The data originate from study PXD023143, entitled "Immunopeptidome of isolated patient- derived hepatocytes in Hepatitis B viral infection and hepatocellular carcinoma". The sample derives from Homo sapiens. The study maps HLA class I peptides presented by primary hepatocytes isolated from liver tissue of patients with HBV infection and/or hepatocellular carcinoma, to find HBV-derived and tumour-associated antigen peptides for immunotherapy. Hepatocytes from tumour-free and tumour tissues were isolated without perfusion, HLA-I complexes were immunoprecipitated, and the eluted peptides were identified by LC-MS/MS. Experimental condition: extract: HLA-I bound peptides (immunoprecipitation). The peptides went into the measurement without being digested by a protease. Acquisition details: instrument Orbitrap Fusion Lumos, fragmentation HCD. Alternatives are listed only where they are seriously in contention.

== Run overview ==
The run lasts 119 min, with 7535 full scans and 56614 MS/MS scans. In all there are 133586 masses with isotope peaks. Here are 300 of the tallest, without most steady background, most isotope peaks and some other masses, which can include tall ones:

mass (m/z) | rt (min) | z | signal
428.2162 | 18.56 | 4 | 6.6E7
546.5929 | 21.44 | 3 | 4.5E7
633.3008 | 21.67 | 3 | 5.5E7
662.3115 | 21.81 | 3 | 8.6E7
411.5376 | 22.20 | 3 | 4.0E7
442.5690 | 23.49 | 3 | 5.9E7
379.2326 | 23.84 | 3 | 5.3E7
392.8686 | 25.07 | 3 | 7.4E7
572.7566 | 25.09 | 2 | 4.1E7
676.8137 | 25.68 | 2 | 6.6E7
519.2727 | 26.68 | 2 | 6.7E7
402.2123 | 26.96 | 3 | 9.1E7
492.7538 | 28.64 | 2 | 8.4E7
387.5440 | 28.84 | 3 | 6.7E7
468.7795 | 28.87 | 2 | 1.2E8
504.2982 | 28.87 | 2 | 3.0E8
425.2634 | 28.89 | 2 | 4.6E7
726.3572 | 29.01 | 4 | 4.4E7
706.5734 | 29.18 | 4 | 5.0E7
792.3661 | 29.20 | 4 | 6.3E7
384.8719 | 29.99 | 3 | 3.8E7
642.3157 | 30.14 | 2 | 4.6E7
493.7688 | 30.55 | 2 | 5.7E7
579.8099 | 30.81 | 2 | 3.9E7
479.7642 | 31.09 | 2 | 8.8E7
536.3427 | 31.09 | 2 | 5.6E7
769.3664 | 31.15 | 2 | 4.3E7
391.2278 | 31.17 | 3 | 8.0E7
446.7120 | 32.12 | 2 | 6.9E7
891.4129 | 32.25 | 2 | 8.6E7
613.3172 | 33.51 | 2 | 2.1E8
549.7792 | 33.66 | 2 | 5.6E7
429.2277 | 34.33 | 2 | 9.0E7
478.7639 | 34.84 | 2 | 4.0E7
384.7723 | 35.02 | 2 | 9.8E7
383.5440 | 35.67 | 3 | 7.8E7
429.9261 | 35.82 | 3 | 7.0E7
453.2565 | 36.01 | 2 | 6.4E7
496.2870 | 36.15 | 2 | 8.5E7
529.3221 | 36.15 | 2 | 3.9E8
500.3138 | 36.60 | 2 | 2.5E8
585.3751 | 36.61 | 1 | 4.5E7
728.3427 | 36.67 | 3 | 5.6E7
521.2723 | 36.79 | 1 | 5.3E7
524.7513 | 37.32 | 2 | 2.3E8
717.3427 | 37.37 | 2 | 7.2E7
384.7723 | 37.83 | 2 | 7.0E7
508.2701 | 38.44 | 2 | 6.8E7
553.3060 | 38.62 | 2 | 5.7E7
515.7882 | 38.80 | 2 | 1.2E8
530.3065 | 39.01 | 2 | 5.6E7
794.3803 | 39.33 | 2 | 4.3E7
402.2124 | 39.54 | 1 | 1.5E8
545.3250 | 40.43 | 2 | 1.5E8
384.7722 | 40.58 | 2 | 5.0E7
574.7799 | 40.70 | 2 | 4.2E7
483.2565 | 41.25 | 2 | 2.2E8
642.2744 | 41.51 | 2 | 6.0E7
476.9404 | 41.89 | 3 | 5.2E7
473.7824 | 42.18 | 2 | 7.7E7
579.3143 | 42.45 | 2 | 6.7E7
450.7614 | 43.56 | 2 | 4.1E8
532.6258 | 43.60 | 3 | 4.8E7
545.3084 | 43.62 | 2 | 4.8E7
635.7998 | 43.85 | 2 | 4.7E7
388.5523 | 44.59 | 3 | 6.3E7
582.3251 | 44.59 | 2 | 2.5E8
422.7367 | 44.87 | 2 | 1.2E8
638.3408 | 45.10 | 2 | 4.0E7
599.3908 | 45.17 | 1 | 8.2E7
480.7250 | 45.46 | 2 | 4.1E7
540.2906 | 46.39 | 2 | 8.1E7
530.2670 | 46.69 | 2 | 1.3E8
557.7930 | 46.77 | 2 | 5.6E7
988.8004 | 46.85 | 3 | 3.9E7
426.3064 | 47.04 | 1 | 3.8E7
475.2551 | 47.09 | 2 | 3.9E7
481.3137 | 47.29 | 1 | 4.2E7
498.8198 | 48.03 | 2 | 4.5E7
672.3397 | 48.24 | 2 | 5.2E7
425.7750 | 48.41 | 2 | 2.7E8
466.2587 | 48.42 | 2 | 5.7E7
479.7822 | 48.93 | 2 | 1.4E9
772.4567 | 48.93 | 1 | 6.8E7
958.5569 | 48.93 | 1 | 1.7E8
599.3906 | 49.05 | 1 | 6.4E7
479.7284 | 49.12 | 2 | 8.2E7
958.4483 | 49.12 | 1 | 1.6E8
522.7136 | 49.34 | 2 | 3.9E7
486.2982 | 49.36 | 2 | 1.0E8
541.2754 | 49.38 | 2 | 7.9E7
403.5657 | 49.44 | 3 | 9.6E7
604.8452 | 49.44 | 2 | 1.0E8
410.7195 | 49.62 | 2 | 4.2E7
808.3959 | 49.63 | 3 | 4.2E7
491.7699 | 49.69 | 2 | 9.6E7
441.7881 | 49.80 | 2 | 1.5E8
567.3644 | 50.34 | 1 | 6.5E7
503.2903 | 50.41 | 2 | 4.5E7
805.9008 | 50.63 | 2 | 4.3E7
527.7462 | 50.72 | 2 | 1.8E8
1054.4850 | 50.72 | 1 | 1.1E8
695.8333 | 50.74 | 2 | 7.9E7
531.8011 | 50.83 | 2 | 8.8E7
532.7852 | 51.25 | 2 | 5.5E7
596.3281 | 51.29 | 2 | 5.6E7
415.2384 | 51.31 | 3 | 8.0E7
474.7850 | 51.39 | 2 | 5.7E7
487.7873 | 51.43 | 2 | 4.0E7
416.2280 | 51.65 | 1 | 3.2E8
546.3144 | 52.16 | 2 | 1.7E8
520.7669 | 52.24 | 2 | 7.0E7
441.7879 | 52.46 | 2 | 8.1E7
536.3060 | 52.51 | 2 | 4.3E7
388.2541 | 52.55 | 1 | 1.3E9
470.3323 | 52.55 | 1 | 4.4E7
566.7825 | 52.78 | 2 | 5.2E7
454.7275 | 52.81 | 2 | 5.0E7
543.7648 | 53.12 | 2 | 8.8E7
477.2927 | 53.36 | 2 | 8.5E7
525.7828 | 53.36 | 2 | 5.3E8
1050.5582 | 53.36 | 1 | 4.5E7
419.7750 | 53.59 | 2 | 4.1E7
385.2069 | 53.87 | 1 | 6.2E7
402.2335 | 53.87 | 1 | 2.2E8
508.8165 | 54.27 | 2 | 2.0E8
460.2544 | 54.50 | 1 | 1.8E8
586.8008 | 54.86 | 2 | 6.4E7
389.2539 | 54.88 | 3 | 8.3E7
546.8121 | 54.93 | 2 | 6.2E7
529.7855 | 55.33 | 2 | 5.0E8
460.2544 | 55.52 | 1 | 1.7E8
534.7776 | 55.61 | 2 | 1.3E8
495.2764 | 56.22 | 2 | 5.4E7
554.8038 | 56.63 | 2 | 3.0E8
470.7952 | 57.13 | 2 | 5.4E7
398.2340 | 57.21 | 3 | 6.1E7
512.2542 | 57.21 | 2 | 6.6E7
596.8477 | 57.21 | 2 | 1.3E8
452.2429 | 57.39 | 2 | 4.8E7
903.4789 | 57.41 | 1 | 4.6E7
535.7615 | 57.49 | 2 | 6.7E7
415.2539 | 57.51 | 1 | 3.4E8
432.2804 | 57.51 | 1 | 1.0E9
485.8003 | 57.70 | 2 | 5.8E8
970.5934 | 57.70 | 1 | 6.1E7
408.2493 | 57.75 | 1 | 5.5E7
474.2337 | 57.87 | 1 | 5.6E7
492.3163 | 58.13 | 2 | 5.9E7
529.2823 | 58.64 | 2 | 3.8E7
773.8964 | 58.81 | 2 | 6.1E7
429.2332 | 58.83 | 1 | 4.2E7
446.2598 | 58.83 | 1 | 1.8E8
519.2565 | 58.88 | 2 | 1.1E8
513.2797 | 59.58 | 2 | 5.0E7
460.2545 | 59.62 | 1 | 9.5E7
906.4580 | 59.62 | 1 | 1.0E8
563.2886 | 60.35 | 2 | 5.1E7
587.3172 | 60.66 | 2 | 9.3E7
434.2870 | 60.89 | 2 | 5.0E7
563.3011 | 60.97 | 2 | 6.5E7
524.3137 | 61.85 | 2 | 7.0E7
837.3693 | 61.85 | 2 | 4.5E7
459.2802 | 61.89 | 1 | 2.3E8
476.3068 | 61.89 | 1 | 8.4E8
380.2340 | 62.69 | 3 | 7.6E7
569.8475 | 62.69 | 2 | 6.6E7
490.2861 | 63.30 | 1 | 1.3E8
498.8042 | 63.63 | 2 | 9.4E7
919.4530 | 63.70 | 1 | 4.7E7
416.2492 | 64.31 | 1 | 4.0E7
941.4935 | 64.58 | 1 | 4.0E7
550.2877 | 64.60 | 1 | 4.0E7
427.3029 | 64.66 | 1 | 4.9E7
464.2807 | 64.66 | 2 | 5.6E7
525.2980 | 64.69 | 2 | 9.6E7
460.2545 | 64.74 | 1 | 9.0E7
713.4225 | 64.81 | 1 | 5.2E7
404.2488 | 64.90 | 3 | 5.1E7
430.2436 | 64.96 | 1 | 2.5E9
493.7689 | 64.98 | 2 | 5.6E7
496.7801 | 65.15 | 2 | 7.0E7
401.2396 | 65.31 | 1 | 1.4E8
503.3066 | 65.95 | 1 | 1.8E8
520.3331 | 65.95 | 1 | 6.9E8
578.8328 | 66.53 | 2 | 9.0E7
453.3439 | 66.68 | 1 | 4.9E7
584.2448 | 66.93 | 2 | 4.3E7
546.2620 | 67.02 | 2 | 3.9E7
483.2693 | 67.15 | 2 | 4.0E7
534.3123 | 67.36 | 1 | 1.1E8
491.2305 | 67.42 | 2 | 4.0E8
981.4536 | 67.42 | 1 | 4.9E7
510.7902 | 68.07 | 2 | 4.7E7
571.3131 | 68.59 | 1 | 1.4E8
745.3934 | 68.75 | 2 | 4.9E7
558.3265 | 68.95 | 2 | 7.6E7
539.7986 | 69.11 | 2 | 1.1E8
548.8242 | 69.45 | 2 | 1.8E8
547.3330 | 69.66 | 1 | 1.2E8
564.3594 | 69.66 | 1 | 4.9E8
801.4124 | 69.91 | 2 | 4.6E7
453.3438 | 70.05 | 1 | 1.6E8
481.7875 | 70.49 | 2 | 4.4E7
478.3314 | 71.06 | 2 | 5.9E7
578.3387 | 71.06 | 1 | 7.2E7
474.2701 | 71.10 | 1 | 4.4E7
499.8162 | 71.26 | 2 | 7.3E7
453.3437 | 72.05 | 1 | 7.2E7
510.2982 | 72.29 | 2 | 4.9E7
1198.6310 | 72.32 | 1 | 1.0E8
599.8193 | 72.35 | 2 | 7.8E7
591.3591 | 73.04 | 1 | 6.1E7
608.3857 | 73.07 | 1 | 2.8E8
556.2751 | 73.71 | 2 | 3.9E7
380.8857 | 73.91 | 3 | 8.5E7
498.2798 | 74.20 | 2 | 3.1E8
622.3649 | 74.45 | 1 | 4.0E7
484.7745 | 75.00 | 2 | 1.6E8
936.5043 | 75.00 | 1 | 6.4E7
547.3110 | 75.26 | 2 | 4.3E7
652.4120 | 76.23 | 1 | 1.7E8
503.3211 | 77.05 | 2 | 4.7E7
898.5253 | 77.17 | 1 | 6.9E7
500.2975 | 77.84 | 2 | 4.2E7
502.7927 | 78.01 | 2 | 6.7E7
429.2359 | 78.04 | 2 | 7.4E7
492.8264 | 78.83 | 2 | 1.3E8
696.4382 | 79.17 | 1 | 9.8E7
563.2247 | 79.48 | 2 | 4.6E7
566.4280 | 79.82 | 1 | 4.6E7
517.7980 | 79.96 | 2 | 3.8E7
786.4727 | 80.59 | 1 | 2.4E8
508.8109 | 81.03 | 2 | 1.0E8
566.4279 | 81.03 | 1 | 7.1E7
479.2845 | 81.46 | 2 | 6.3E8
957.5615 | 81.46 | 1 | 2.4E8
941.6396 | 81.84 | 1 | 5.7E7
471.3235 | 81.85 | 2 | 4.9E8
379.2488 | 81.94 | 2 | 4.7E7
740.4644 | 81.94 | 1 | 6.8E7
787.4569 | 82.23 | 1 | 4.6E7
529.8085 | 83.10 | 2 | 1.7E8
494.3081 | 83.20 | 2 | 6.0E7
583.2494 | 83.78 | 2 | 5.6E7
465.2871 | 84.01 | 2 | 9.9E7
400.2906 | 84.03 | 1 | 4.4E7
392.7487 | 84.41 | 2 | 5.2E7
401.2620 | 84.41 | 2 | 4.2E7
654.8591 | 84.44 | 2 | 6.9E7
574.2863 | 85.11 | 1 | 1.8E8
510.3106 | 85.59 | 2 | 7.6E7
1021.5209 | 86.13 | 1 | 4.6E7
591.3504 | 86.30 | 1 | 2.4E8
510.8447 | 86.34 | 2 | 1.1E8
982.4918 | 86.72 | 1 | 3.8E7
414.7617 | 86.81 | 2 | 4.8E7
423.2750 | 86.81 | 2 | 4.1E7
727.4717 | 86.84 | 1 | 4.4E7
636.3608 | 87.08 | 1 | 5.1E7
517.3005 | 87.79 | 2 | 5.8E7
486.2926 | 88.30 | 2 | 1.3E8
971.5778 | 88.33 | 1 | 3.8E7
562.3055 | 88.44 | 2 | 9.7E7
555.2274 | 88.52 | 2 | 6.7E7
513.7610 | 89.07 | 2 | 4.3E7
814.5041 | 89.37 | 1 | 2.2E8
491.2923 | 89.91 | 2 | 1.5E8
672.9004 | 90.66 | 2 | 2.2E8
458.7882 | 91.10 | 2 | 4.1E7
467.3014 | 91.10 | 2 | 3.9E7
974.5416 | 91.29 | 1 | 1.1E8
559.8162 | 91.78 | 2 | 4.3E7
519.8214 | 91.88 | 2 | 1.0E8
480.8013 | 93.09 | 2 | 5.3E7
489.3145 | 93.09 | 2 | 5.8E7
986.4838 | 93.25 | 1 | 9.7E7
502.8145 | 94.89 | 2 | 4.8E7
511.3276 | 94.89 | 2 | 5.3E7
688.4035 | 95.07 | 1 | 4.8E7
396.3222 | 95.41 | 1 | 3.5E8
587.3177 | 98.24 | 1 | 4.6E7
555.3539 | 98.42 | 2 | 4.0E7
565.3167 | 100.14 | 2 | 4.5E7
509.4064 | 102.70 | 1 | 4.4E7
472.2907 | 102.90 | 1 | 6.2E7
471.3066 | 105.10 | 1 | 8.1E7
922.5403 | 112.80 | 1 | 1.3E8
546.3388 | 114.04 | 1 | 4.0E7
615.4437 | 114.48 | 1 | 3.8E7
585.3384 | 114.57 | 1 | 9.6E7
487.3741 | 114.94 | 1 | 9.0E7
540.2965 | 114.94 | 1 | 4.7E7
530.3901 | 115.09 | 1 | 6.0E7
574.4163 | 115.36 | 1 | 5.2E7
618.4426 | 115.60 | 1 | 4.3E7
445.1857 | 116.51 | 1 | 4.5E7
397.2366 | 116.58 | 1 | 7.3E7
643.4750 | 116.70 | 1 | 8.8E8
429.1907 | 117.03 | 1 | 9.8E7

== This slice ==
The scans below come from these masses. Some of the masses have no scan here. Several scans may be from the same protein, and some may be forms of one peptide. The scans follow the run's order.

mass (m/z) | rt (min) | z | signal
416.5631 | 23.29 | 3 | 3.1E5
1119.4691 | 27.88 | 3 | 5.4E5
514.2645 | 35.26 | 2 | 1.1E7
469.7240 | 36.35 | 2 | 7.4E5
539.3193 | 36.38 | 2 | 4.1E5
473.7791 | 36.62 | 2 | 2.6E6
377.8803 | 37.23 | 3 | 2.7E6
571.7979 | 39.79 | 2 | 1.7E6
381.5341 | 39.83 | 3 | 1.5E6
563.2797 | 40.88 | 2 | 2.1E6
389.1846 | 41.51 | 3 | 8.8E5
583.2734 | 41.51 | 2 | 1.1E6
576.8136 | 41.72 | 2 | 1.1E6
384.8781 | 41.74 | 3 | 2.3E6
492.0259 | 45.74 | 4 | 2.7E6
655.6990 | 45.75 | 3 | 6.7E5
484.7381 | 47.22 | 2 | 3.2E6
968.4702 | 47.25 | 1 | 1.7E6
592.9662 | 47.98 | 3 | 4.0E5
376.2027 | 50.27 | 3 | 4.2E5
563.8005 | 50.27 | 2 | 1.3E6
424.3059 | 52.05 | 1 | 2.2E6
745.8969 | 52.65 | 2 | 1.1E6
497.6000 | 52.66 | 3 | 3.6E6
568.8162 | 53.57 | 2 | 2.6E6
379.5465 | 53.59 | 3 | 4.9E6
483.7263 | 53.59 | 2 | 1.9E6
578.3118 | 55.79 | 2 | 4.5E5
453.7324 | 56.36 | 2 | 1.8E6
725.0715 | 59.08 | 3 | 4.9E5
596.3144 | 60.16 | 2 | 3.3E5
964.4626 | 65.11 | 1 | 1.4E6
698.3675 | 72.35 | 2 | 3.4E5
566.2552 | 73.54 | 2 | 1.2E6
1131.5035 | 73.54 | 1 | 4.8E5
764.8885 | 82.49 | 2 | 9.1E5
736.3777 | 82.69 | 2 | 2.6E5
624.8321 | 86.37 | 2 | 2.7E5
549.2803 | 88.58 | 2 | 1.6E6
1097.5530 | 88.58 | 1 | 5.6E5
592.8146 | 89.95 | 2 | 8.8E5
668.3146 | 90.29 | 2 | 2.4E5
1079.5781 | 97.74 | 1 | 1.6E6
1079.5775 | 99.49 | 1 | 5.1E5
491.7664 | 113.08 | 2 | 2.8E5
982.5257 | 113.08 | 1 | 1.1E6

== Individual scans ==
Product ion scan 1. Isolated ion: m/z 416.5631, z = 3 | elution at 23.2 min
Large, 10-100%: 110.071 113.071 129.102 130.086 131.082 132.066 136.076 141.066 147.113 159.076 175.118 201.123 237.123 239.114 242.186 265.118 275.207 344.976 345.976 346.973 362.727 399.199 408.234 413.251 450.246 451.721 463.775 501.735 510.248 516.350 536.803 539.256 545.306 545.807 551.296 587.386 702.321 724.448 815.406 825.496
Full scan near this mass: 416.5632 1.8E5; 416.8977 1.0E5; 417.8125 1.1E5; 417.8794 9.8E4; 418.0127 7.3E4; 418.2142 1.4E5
Peptide call: GTYTTHAQIKK (0.99)
Peak assignments: 147.113: y1+, 275.207: y2+, 516.350: y4+, 587.386: y5+, 724.448: y6+, 362.727: y6++, 825.496: y7+, 413.251: y7++, 463.775: y8++, 545.306: y9++, 159.076: b2+, 129.102: y1-H2O+, 130.086: y1-NH3+, 141.066: b2-H2O+, 131.082: a2+, 237.123: int. TY-CO, 239.114: int. TH, 242.186: int. IK, 265.118: int. TY, 450.246: int. HAQI, 110.071: imm. H, 136.076: imm. Y, 545.807: y9++ isotope

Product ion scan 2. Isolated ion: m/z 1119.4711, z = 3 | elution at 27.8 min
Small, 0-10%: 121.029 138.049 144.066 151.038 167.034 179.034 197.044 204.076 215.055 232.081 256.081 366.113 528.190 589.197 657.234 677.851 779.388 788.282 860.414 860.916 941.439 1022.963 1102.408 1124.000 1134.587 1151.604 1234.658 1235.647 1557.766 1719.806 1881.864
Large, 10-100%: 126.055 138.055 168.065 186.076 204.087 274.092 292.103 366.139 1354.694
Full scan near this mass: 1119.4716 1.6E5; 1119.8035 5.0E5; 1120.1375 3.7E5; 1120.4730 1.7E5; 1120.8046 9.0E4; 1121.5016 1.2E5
Peptide call: none found

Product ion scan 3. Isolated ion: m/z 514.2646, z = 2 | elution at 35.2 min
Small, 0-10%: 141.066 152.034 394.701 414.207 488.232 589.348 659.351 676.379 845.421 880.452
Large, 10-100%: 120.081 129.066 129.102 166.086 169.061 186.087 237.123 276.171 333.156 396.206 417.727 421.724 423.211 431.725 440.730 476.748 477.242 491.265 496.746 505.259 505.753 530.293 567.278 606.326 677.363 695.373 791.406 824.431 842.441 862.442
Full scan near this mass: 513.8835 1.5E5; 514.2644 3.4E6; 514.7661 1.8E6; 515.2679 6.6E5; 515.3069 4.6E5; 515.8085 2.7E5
Peptide call: GQFKKSDAF (0.99)
Peak assignments: 166.086: y1+, 237.123: y2+, 567.278: y5+, 695.373: y6+, 842.441: y7+, 421.724: y7++, 186.087: b2+, 333.156: b3+, 589.348: b5+, 676.379: b6+, 791.406: b7+, 396.206: b7++, 862.442: b8+, 431.725: b8++, 677.363: y6-H2O+, 824.431: y7-H2O+, 476.748: y8-H2O++, 477.242: y8-NH3++, 169.061: b2-NH3+, 659.351: b6-NH3+, 845.421: b8-NH3+, 423.211: b8-NH3++, 505.259: prec-H2O++, 505.753: prec-NH3++, 276.171: int. FK, 120.081: imm. F

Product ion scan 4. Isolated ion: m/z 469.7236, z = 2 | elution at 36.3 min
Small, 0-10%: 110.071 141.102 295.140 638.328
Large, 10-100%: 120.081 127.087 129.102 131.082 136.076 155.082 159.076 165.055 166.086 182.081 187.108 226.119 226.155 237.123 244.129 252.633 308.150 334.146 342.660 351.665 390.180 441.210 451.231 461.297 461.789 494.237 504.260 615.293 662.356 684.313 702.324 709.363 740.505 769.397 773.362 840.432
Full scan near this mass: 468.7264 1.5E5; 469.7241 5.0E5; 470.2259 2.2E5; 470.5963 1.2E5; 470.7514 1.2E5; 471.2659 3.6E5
Peptide call: KM(ox)NPQSAF (0.99)
Peak assignments: 166.086: y1+, 237.123: y2+, 390.180: b3+, 615.293: b5+, 308.150: b5++, 702.324: b6+, 351.665: b6++, 773.362: b7+, 638.328: b6-CH4SO+, 684.313: b6-H2O+, 342.660: b6-H2O++, 709.363: b7-CH4SO+, 131.082: int. SA-CO, 159.076: int. SA, 226.119: int. PQ, 120.081: imm. F

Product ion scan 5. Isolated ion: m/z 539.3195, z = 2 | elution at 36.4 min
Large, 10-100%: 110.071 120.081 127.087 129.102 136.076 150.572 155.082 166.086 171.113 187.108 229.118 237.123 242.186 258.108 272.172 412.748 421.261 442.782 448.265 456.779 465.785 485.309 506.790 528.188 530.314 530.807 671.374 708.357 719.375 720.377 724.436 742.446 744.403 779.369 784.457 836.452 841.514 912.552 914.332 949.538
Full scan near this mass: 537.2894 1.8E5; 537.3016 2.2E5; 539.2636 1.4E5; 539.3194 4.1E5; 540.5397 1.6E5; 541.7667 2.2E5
Peptide call: KLKDKEVAF (0.99)
Peak assignments: 166.086: y1+, 237.123: y2+, 708.357: y6+, 836.452: y7+, 949.538: y8+, 242.186: b2+, 485.309: b4+, 742.446: b6+, 841.514: b7+, 421.261: b7++, 912.552: b8+, 456.779: b8++, 724.436: b6-H2O+, 412.748: b7-NH3++, 448.265: b8-NH3++, 530.314: prec-H2O++, 530.807: prec-NH3++, 171.113: int. VA, 229.118: int. EV, 120.081: imm. F

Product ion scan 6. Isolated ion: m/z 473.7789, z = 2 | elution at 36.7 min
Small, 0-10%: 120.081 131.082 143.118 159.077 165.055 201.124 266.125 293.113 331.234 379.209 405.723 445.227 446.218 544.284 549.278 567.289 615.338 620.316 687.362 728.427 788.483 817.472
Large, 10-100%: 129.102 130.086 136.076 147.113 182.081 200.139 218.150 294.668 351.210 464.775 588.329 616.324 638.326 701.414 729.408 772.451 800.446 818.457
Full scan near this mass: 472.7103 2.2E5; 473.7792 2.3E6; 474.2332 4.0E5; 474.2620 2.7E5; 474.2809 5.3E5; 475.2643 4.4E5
Peptide call: GTMRGIIAK (0.99)
Peak assignments: 147.113: y1+, 218.150: y2+, 331.234: y3+, 788.483: y7+, 159.077: b2+, 446.218: b4+, 616.324: b6+, 729.408: b7+, 800.446: b8+, 129.102: y1-H2O+, 130.086: y1-NH3+, 200.139: y2-H2O+, 201.124: y2-NH3+, 131.082: a2+, 588.329: a6+, 701.414: a7+, 772.451: a8+, 464.775: prec-H2O++

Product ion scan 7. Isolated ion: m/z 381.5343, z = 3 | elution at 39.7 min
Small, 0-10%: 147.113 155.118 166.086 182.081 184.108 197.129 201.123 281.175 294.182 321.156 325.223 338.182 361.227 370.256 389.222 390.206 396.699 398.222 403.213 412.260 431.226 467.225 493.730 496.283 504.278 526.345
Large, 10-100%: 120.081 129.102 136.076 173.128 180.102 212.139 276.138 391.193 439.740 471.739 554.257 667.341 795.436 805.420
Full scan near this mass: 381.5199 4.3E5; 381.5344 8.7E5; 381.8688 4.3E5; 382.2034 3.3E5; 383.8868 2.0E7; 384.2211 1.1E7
Peptide call: SLM(ox)KISERY (0.99)
Peak assignments: 182.081: y1+, 338.182: y2+, 467.225: y3+, 554.257: y4+, 667.341: y5+, 795.436: y6+, 398.222: y6++, 471.739: y7++, 201.123: b2+, 805.420: b7+, 403.213: b7++, 321.156: y2-NH3+, 439.740: y7-CH4SO++, 173.128: a2+, 276.138: int. M(ox)K, 389.222: int. LM(ox)K, 136.076: imm. Y

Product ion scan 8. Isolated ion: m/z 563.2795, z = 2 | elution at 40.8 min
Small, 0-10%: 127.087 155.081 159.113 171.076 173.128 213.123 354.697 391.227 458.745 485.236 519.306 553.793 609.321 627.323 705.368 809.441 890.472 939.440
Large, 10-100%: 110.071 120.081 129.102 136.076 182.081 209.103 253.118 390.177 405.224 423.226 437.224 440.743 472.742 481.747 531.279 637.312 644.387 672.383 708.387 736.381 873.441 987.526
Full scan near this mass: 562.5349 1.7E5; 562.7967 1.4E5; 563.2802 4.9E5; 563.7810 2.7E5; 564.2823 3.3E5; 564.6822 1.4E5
Peptide call: RVAM(ox)YVHAY (0.99)
Peak assignments: 182.081: y1+, 253.118: y2+, 390.177: y3+, 637.312: b5+, 736.381: b6+, 873.441: b7+, 437.224: b7++, 472.742: b8++, 672.383: b6-CH4SO+, 809.441: b7-CH4SO+, 609.321: a5+, 708.387: a6+, 531.279: prec-CH4SO++, 209.103: int. HA, 110.071: imm. H, 136.076: imm. Y

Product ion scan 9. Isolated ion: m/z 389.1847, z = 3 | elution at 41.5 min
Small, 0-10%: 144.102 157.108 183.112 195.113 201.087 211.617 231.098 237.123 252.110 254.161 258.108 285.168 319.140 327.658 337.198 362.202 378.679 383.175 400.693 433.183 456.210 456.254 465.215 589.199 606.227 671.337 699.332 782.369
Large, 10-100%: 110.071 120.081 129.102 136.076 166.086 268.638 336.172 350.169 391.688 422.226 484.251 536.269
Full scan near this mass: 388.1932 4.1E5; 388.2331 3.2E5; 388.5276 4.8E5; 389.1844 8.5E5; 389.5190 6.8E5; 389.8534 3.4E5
Peptide call: RQHNYTEAF (0.99)
Peak assignments: 166.086: y1+, 237.123: y2+, 285.168: b2+, 422.226: b3+, 211.617: b3++, 536.269: b4+, 268.638: b4++, 699.332: b5+, 350.169: b5++, 400.693: b6++, 465.215: b7++, 782.369: b6-H2O+, 391.688: b6-H2O++, 456.210: b7-H2O++, 671.337: a5+, 201.087: int. EA, 231.098: int. TE, 252.110: int. HN, 110.071: imm. H, 120.081: imm. F, 136.076: imm. Y

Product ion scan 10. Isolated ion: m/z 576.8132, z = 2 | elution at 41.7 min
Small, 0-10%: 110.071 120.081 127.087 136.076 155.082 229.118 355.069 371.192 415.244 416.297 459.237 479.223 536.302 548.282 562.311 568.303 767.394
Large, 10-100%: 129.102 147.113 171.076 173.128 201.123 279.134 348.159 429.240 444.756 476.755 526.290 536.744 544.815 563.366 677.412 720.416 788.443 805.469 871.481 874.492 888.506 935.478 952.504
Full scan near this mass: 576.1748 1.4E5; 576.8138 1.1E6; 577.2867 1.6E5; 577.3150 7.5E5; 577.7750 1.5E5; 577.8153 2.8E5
Peptide call: TVM(ox)QNFRLK (0.99)
Peak assignments: 147.113: y1+, 416.297: y3+, 563.366: y4+, 677.412: y5+, 805.469: y6+, 952.504: y7+, 476.755: y7++, 526.290: y8++, 201.123: b2+, 348.159: b3+, 129.102: y1-H2O+, 788.443: y6-NH3+, 888.506: y7-CH4SO+, 935.478: y7-NH3+, 444.756: y7-CH4SO++, 173.128: a2+, 544.815: prec-CH4SO++, 568.303: prec-NH3++, 120.081: imm. F

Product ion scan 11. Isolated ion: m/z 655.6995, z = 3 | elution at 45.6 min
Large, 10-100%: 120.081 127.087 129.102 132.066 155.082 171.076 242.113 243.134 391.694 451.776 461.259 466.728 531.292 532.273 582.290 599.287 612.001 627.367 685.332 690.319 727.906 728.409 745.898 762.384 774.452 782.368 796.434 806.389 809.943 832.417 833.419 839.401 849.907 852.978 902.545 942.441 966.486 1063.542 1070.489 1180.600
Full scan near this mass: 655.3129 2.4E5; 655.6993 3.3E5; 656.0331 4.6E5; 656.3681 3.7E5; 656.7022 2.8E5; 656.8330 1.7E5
Peptide call: FAKKAVEKPPQTEHIEL (0.99)
Peak assignments: 966.486: y8+, 1063.542: y9+, 532.273: y9++, 745.898: y13++, 809.943: y14++, 774.452: b7+, 902.545: b8+, 451.776: b8++, 727.906: b13++, 796.434: b14++, 852.978: b15++, 243.134: y2-H2O+, 690.319: int. PPQTEH, 120.081: imm. F, 728.409: b13++ isotope

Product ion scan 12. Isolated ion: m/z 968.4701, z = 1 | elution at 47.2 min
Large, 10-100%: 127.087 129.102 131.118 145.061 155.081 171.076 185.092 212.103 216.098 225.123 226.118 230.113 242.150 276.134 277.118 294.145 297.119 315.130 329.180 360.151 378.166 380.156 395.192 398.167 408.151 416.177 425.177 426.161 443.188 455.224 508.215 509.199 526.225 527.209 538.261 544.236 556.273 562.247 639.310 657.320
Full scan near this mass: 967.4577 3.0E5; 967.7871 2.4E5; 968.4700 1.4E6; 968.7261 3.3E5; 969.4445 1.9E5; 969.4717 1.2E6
Peptide call: IQSGSTTQF (0.99)
Peak assignments: 294.145: y2+, 395.192: y3+, 242.150: b2+, 329.180: b3+, 276.134: y2-H2O+, 455.224: b5-H2O+, 556.273: b6-H2O+, 657.320: b7-H2O+

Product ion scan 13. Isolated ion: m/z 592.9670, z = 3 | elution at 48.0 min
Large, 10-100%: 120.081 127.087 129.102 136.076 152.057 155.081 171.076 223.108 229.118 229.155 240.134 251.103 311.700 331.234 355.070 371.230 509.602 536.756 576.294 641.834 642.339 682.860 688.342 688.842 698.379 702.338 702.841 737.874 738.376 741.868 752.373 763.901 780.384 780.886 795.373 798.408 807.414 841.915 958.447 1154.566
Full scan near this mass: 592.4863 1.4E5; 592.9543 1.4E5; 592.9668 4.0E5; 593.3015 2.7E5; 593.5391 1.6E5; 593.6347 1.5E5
Peptide call: YSMIKGDTSGDYKKAL (0.99)
Peak assignments: 331.234: y3+, 311.700: y5++, 1154.566: y11+, 641.834: y12++, 698.379: y13++, 763.901: y14++, 509.602: y14+++, 807.414: y15++, 251.103: b2+, 795.373: b7+, 798.408: y15-H2O++, 223.108: a2+, 136.076: imm. Y, 642.339: y12++ isotope

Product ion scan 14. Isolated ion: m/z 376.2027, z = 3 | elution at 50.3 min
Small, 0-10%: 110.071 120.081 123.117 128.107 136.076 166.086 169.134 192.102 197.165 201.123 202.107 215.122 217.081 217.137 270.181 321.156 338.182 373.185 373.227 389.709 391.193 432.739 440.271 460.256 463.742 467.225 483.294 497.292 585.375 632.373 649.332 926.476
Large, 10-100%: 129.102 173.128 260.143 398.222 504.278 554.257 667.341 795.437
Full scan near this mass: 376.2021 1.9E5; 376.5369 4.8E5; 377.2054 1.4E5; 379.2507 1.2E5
Relative to scan 7, this peptide measures about 15.99 Da lighter. Shared peaks include that scan's b2+, y2+, y3+, y4+, y5+, y6+ and y6++. Moved by the same mass, divided by the ion's charge: scan 7's y7++ to 463.742.
Peptide call: SLMKISERY (0.99)
Peak assignments: 338.182: y2+, 467.225: y3+, 554.257: y4+, 667.341: y5+, 795.437: y6+, 398.222: y6++, 926.476: y7+, 463.742: y7++, 201.123: b2+, 460.256: b4+, 321.156: y2-NH3+, 649.332: y5-H2O+, 389.709: y6-NH3++, 173.128: a2+, 217.081: int. SE, 260.143: int. MK, 373.185: int. SER, 373.227: int. LMK, 136.076: imm. Y

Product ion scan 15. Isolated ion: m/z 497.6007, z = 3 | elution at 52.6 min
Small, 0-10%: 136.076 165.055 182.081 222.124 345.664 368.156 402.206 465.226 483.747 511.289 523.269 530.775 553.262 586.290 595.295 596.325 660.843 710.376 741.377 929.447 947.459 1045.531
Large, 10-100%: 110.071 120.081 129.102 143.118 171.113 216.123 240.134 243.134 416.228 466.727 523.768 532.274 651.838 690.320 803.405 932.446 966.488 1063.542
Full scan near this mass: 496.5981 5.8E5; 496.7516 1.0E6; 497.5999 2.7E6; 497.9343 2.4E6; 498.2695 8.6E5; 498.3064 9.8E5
Compared with scan 11, this peptide measures about 474.30 Da lighter. Shared peaks include that scan's y8+, y9+ and y9++.
Peptide call: AVEKPPQTEHIEL (0.99)
Peak assignments: 511.289: y4+, 741.377: y6+, 966.488: y8+, 483.747: y8++, 1063.542: y9+, 532.274: y9++, 596.325: y10++, 660.843: y11++, 710.376: y12++, 171.113: b2+, 243.134: y2-H2O+, 1045.531: y9-H2O+, 523.269: y9-H2O++, 651.838: y11-H2O++, 143.118: a2+, 368.156: int. TEH, 553.262: int. PPQTE, 690.320: int. PPQTEH, 110.071: imm. H

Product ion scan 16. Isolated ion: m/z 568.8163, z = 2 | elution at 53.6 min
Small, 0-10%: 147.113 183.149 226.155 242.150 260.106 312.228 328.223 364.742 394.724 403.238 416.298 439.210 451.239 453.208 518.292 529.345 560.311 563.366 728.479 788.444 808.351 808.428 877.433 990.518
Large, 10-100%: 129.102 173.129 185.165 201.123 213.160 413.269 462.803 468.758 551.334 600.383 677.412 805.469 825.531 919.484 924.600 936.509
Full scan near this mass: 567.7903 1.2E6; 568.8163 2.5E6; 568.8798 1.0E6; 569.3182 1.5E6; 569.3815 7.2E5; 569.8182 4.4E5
Against scan 10, the neutral mass is about 15.99 Da lighter. Shared peaks include scan 10's b2+, y1+, y3+, y4+, y5+ and y6+. Shifted by that mass, divided by the ion's charge: that scan's y7+ to 936.509, y7++ to 468.758, y8++ to 518.292.
Peptide call: TVMQNFRLK (0.99)
Peak assignments: 147.113: y1+, 416.298: y3+, 563.366: y4+, 677.412: y5+, 805.469: y6+, 403.238: y6++, 936.509: y7+, 468.758: y7++, 518.292: y8++, 201.123: b2+, 877.433: b7+, 990.518: b8+, 129.102: y1-H2O+, 788.444: y6-NH3+, 394.724: y6-NH3++, 919.484: y7-NH3+, 173.129: a2+, 260.106: int. MQ

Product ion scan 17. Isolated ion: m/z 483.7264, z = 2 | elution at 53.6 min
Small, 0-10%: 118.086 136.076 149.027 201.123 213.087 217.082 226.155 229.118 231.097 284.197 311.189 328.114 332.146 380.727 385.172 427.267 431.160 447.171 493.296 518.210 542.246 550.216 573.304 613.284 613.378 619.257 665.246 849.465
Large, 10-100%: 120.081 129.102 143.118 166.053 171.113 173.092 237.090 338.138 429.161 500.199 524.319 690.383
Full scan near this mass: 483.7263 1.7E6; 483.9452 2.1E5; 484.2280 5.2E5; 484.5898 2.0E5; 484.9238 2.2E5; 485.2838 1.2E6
Peptide call: GLIDTETAM(ox) (0.99)
Peak assignments: 166.053: y1+, 237.090: y2+, 338.138: y3+, 171.113: b2+, 284.197: b3+, 173.092: y2-CH4SO+, 550.216: y5-H2O+, 619.257: y6-CH4SO+, 665.246: y6-H2O+, 143.118: a2+, 201.123: int. ID-CO, 213.087: int. TE-H2O, 217.082: int. DT, 229.118: int. ID, 231.097: int. TE, 332.146: int. TET, 447.171: int. DTET

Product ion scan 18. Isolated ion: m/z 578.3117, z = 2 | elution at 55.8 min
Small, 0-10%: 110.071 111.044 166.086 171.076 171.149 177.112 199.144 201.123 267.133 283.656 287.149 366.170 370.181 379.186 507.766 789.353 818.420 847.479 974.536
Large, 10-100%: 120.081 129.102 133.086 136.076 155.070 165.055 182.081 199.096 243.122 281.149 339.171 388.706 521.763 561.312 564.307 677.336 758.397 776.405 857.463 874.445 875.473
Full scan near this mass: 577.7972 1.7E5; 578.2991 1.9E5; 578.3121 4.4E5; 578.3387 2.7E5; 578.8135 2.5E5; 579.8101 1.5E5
Peptide call: HPLSNQVVVY (0.90)
Peak assignments: 182.081: y1+, 281.149: y2+, 677.336: b6+, 339.171: b6++, 776.405: b7+, 388.706: b7++, 875.473: b8+, 974.536: b9+, 758.397: b7-H2O+, 857.463: b8-H2O+, 847.479: a8+, 171.149: int. VV-CO, 199.144: int. VV, 201.123: int. LS, 110.071: imm. H, 136.076: imm. Y

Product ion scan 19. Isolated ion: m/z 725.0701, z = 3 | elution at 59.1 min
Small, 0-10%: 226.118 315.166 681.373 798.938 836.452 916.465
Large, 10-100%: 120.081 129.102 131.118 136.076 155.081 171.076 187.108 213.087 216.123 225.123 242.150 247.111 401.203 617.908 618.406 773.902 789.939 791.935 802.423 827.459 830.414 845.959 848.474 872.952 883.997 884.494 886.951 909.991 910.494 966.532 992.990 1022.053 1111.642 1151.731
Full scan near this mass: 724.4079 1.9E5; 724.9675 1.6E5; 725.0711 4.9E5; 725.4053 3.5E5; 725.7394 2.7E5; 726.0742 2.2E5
Peptide call: LQIGANTQAAQKLKDKEVAF (0.60)
Peak assignments: 836.452: y7+, 845.959: y15++, 909.991: y17++, 966.532: y18++, 242.150: b2+, 1022.053: y19-NH3++, 225.123: b2-NH3+, 120.081: imm. F, 910.494: y17++ isotope

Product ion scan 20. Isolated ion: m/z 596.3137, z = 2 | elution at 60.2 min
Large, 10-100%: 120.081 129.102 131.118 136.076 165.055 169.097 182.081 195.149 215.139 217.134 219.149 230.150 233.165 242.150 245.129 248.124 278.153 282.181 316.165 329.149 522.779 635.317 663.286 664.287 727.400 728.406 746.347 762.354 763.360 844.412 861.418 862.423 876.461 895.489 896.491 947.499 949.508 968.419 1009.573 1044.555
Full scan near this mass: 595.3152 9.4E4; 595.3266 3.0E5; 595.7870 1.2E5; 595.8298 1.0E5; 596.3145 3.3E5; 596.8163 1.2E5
Peptide call: FPALQGAQTKM (0.99)
Peak assignments: 278.153: y2+, 635.317: y6+, 876.461: y8+, 947.499: y9+, 1044.555: y10+, 522.779: y10++, 245.129: b2+, 316.165: b3+, 746.347: y7-NH3+, 217.134: a2+, 282.181: int. PAL, 120.081: imm. F

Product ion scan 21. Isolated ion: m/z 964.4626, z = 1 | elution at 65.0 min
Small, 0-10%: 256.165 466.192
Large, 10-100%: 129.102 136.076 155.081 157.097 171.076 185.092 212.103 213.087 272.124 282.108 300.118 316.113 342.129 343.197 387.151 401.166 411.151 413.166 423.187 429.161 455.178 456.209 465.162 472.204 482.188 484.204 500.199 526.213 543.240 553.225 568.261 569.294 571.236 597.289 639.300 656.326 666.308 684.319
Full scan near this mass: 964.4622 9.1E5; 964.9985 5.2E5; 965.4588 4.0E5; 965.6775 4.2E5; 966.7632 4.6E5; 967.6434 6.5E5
Peptide call: SPDEAALVY (0.99)
Peak assignments: 185.092: b2+, 300.118: b3+, 429.161: b4+, 500.199: b5+, 571.236: b6+, 684.319: b7+, 411.151: b4-H2O+, 482.188: b5-H2O+, 553.225: b6-H2O+, 666.308: b7-H2O+, 157.097: a2+, 272.124: a3+, 401.166: a4+, 472.204: a5+, 543.240: a6+, 656.326: a7+, 213.087: int. PD, 256.165: int. AAL, 316.113: int. DEA, 342.129: int. PDE, 387.151: int. DEAA, 413.166: int. PDEA, 484.204: int. PDEAA, 597.289: int. PDEAAL, 136.076: imm. Y

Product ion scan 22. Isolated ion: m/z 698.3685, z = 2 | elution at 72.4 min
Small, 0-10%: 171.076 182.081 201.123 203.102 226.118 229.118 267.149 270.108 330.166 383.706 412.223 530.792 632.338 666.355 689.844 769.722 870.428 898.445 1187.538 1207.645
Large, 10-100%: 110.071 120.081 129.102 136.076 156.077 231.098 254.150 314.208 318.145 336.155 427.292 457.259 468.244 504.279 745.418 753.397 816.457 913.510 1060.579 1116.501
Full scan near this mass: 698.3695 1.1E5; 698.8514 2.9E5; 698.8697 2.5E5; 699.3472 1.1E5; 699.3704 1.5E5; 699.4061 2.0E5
Peptide call: STFFPALQGAQTK (0.99)
Peak assignments: 504.279: y5+, 632.338: y6+, 745.418: y7+, 816.457: y8+, 913.510: y9+, 457.259: y9++, 1060.579: y10+, 530.792: y10++, 1207.645: y11+, 336.155: b3+, 129.102: y1-H2O+, 171.076: b2-H2O+, 318.145: b3-H2O+, 120.081: imm. F

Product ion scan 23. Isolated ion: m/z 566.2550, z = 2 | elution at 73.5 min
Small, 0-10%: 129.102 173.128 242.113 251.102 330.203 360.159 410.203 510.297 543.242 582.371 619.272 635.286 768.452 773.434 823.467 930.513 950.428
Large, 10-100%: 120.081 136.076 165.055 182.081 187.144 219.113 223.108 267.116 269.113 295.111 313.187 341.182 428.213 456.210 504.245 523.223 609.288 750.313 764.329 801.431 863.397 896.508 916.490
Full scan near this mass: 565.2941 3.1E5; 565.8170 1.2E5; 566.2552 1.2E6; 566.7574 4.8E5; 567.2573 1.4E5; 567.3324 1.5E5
Peptide call: YMIDPSGVSY (0.99)
Peak assignments: 182.081: y1+, 269.113: y2+, 609.288: y6+, 295.111: b2+, 523.223: b4+, 764.329: b7+, 863.397: b8+, 950.428: b9+, 251.102: y2-H2O+, 267.116: a2+, 242.113: int. PSG, 341.182: int. PSGV, 360.159: int. MID, 428.213: int. PSGVS, 136.076: imm. Y

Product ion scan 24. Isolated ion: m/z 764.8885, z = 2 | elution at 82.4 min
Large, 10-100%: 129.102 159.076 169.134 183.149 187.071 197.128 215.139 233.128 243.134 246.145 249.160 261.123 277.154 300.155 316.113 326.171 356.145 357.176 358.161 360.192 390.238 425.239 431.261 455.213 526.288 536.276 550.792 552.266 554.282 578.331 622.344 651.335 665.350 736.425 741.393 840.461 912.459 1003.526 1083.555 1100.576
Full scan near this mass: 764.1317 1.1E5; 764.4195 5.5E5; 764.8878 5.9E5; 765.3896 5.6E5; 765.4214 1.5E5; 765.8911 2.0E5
Peptide call: GELEPYVYFNKGL (0.99)
Peak assignments: 431.261: y4+, 578.331: y5+, 741.393: y6+, 840.461: y7+, 1003.526: y8+, 1100.576: y9+, 550.792: y9++, 187.071: b2+, 300.155: b3+, 1083.555: y9-NH3+, 159.076: a2+, 360.192: int. PYV

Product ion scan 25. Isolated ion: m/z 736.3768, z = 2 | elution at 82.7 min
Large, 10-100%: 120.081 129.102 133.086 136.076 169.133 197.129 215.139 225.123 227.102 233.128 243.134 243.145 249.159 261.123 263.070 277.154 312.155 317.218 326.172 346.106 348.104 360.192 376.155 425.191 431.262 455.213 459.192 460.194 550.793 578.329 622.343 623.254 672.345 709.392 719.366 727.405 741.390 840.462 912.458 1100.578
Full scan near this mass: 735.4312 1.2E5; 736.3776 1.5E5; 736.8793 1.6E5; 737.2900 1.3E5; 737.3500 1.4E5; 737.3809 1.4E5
Compared with scan 24, this peptide measures about 57.02 Da lighter. Recurring here: scan 24's y4+, y5+, y6+, y7+, y9+ and y9++. Moved by the same mass: that scan's b3+ to 243.134 (b2+ here).
Peptide call: ELEPYVYFNKGL (0.99)
Peak assignments: 317.218: y3+, 431.262: y4+, 578.329: y5+, 741.390: y6+, 840.462: y7+, 1100.578: y9+, 550.793: y9++, 243.134: b2+, 225.123: b2-H2O+, 215.139: a2+, 360.192: int. PYV, 120.081: imm. F, 136.076: imm. Y

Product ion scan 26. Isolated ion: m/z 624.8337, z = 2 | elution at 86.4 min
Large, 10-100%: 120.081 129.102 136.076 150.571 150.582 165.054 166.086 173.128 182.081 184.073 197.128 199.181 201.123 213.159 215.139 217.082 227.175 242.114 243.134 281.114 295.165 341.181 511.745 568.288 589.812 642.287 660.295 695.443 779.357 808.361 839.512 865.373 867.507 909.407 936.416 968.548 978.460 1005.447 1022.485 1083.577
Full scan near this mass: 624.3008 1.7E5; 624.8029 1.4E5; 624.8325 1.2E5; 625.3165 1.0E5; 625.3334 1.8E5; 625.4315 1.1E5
Peptide call: (ac)-AQVLRGTVTDF (0.99)
Peak assignments: 166.086: y1+, 281.114: y2+, 242.114: b2+, 341.181: b3+, 867.507: b8+, 968.548: b9+, 1083.577: b10+, 839.512: a8+, 120.081: imm. F

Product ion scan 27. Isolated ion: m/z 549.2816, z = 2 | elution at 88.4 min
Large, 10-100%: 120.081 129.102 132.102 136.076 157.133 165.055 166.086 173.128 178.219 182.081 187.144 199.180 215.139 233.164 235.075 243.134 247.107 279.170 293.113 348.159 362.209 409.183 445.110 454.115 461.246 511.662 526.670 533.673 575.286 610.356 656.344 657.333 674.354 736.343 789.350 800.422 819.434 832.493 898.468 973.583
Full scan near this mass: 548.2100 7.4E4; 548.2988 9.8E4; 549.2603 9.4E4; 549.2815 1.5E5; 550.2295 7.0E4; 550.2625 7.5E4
Peptide call: SM(ox)ILNVLEY (0.99)
Peak assignments: 182.081: y1+, 235.075: b2+, 348.159: b3+, 461.246: b4+, 575.286: b5+, 674.354: b6+, 293.113: y2-H2O+, 610.356: b6-CH4SO+, 656.344: b6-H2O+, 657.333: b6-NH3+, 898.468: b8-H2O+, 136.076: imm. Y

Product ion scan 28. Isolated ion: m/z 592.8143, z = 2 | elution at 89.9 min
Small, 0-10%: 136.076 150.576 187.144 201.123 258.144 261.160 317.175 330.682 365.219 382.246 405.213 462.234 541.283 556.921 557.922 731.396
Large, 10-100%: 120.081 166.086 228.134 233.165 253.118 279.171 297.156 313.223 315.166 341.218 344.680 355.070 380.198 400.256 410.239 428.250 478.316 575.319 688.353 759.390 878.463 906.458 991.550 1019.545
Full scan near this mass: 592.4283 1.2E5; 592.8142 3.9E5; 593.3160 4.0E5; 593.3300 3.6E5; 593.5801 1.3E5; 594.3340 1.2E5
Peptide call: RQQQFAFLF (0.99)
Peak assignments: 166.086: y1+, 279.171: y2+, 541.283: b4+, 688.353: b5+, 344.680: b5++, 759.390: b6+, 380.198: b6++, 906.458: b7+, 1019.545: b8+, 261.160: y2-H2O+, 731.396: a6+, 878.463: a7+, 991.550: a8+, 120.081: imm. F

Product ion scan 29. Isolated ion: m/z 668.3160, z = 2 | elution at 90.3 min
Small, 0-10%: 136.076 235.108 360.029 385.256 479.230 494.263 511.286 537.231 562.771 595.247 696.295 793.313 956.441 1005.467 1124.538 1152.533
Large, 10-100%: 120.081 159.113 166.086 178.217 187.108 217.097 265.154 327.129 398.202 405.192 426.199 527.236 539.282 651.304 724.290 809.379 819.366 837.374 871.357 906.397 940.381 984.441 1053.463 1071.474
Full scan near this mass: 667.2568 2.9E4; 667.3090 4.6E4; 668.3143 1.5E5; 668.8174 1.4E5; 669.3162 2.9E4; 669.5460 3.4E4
Peptide call: IGDHGDELFSVF (0.98)
Peak assignments: 166.086: y1+, 265.154: y2+, 595.247: b6+, 724.290: b7+, 837.374: b8+, 984.441: b9+, 1071.474: b10+, 405.192: b4-H2O+, 819.366: b8-H2O+, 1053.463: b10-H2O+, 527.236: b10-H2O++, 1152.533: b11-H2O+, 696.295: a7+, 809.379: a8+, 956.441: a9+, 159.113: int. SV-CO, 187.108: int. SV, 217.097: int. FS-H2O, 235.108: int. FS, 120.081: imm. F

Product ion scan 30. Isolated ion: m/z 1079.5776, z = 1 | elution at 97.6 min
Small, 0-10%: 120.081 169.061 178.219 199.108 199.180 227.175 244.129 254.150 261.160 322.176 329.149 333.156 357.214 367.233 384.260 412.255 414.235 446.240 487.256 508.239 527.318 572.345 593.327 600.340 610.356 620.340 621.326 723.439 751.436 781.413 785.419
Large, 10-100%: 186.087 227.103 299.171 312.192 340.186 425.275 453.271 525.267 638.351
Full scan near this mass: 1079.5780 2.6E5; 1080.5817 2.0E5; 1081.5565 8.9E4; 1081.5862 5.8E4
Peptide call: GQIPEIIFY (0.65) or GQIPELIFY (0.35)
I/L variants: identical fragment masses.
Peak assignments, taking the likeliest candidate: 329.149: y2+, 781.413: y6+, 186.087: b2+, 299.171: b3+, 525.267: b5+, 638.351: b6+, 751.436: b7+, 508.239: b5-NH3+, 620.340: b6-H2O+, 621.326: b6-NH3+, 610.356: a6+, 723.439: a7+, 322.176: int. IPE-H2O, 340.186: int. IPE, 453.271: int. IPEI, 600.340: int. PEIIF, 120.081: imm. F

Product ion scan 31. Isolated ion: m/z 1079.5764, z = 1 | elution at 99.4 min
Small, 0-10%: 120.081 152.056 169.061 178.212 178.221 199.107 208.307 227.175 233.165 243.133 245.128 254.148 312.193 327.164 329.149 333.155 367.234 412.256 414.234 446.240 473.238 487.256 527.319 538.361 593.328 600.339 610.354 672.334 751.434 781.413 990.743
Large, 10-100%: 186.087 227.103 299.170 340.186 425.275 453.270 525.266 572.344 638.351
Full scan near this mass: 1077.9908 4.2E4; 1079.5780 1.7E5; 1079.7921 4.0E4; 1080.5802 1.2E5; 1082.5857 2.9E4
Peptide call: GQIPEIIFY (0.65) or GQIPELIFY (0.35)
I/L variants: identical fragment masses.
Peak assignments, taking the likeliest candidate: 329.149: y2+, 781.413: y6+, 186.087: b2+, 299.170: b3+, 525.266: b5+, 638.351: b6+, 751.434: b7+, 610.354: a6+, 340.186: int. IPE, 453.270: int. IPEI, 600.339: int. PEIIF, 120.081: imm. F

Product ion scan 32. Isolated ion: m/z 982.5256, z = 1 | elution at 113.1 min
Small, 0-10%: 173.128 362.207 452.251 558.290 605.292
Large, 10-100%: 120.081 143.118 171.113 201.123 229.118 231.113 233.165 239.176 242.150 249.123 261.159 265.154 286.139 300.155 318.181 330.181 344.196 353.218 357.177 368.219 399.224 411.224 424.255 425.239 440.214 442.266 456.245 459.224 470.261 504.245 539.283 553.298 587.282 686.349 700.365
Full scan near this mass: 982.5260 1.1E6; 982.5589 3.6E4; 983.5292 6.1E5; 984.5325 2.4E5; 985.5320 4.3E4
Peptide call: GLADIFTVF (0.98)
Peak assignments: 265.154: y2+, 171.113: b2+, 242.150: b3+, 357.177: b4+, 470.261: b5+, 452.251: b5-H2O+, 700.365: b7-H2O+, 143.118: a2+, 442.266: a5+, 300.155: int. LAD, 344.196: int. IFT-H2O, 362.207: int. IFT, 120.081: imm. F

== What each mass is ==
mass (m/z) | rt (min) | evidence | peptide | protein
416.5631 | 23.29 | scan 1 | GTYTTHAQIKK | MAN2C1
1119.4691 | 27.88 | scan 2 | unlabelled | -
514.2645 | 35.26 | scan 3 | GQFKKSDAF | CYP2A6 (or a close relative)
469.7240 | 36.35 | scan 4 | KM(ox)NPQSAF | SCP2
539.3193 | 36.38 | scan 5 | KLKDKEVAF | CES1
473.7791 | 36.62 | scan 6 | GTMRGIIAK | ACADVL
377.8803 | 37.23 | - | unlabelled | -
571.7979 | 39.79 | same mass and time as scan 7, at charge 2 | SLM(ox)KISERY | CYP2A6 (or a close relative)
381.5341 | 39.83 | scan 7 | SLM(ox)KISERY | CYP2A6 (or a close relative)
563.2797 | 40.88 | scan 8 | RVAM(ox)YVHAY | PSMA3
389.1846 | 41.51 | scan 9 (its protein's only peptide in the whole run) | RQHNYTEAF | MKLN1 (rests on one peptide)
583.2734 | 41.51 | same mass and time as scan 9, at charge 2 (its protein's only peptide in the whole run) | RQHNYTEAF | MKLN1 (rests on one peptide)
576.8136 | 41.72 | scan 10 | TVM(ox)QNFRLK | CYP2A6 (or a close relative)
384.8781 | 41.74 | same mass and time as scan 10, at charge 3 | TVM(ox)QNFRLK | CYP2A6 (or a close relative)
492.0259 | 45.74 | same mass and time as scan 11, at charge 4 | FAKKAVEKPPQTEHIEL | CES1
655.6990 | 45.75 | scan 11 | FAKKAVEKPPQTEHIEL | CES1
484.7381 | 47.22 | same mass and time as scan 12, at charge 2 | IQSGSTTQF | AKAP9
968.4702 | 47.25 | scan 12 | IQSGSTTQF | AKAP9
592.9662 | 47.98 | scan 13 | YSMIKGDTSGDYKKAL | ANXA5
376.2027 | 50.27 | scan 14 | SLMKISERY | CYP2A6 (or a close relative)
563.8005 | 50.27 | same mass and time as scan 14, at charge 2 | SLMKISERY | CYP2A6 (or a close relative)
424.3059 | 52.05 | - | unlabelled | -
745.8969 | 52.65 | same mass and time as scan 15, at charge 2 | AVEKPPQTEHIEL | CES1
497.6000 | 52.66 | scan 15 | AVEKPPQTEHIEL | CES1
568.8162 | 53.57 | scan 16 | TVMQNFRLK | CYP2A6 (or a close relative)
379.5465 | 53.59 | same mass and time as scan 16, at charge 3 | TVMQNFRLK | CYP2A6 (or a close relative)
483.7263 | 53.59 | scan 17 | GLIDTETAM(ox) | HSD11B1
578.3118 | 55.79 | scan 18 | HPLSNQVVVY | ATP10D
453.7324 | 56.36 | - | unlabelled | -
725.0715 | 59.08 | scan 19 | LQIGANTQAAQKLKDKEVAF (uncertain) | CES1, if the peptide is right
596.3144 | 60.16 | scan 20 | FPALQGAQTKM | WARS1
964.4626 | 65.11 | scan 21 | SPDEAALVY | ATP10D (or a close relative)
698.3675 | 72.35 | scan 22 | STFFPALQGAQTK | WARS1
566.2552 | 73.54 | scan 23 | YMIDPSGVSY | PSMA3
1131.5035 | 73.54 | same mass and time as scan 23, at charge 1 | YMIDPSGVSY | PSMA3
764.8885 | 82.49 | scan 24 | GELEPYVYFNKGL | SFXN2
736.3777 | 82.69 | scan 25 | ELEPYVYFNKGL | SFXN2
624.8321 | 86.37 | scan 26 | (ac)-AQVLRGTVTDF | ANXA5
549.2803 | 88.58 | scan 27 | SM(ox)ILNVLEY | PSMF1
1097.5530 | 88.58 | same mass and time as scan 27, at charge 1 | SM(ox)ILNVLEY | PSMF1
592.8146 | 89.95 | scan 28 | RQQQFAFLF | NPL
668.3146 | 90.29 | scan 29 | IGDHGDELFSVF | CES1
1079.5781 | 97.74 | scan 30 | GQIPEIIFY (I or L uncertain) | BTBD1 (or a close relative)
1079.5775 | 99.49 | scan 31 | GQIPEIIFY (I or L uncertain) | BTBD1 (or a close relative)
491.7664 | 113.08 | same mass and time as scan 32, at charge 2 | GLADIFTVF | ACADVL
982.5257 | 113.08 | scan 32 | GLADIFTVF | ACADVL

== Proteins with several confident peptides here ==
- Scans 3, 7, 10, 14 and 16: 3 peptides of Cytochrome P450 2A6 (CYP2A6, P11509). These scans cover residues 57-65, 421-429 and 455-463 of its 494 residues. Each could also come from a close relative.
- Scans 5, 11, 15 and 29: 4 peptides of Liver carboxylesterase 1 (CES1, P23141). These scans cover residues 465-476, 538-546 and 551-567 of its 567 residues. Scan 19 may belong here too.
- Scans 6 and 32: 2 peptides of Very long-chain specific acyl-CoA dehydrogenase, mitochondrial (ACADVL, P49748). These scans cover residues 254-262 and 350-358 of its 655 residues.
- Scans 8 and 23: 2 peptides of Proteasome subunit alpha type-3 (PSMA3, P25788). These scans cover residues 115-123 and 150-159 of its 255 residues.
- Scans 13 and 26: 2 peptides of Annexin A5 (ANXA5, P08758). These scans cover residues 2-12 and 297-312 of its 320 residues.
- Scans 18 and 21: 2 peptides of Phospholipid-transporting ATPase VD (ATP10D, Q9P241). These scans cover residues 727-735 and 785-794 of its 1426 residues. 1 of the peptides could also come from a close relative.
- Scans 20 and 22: 2 peptides of Tryptophan--tRNA ligase, cytoplasmic (WARS1, P23381). These scans cover residues 337-350 of its 471 residues.
- Scans 24 and 25: 2 peptides of Sideroflexin-2 (SFXN2, Q96NB2). These scans cover residues 310-322 of its 322 residues.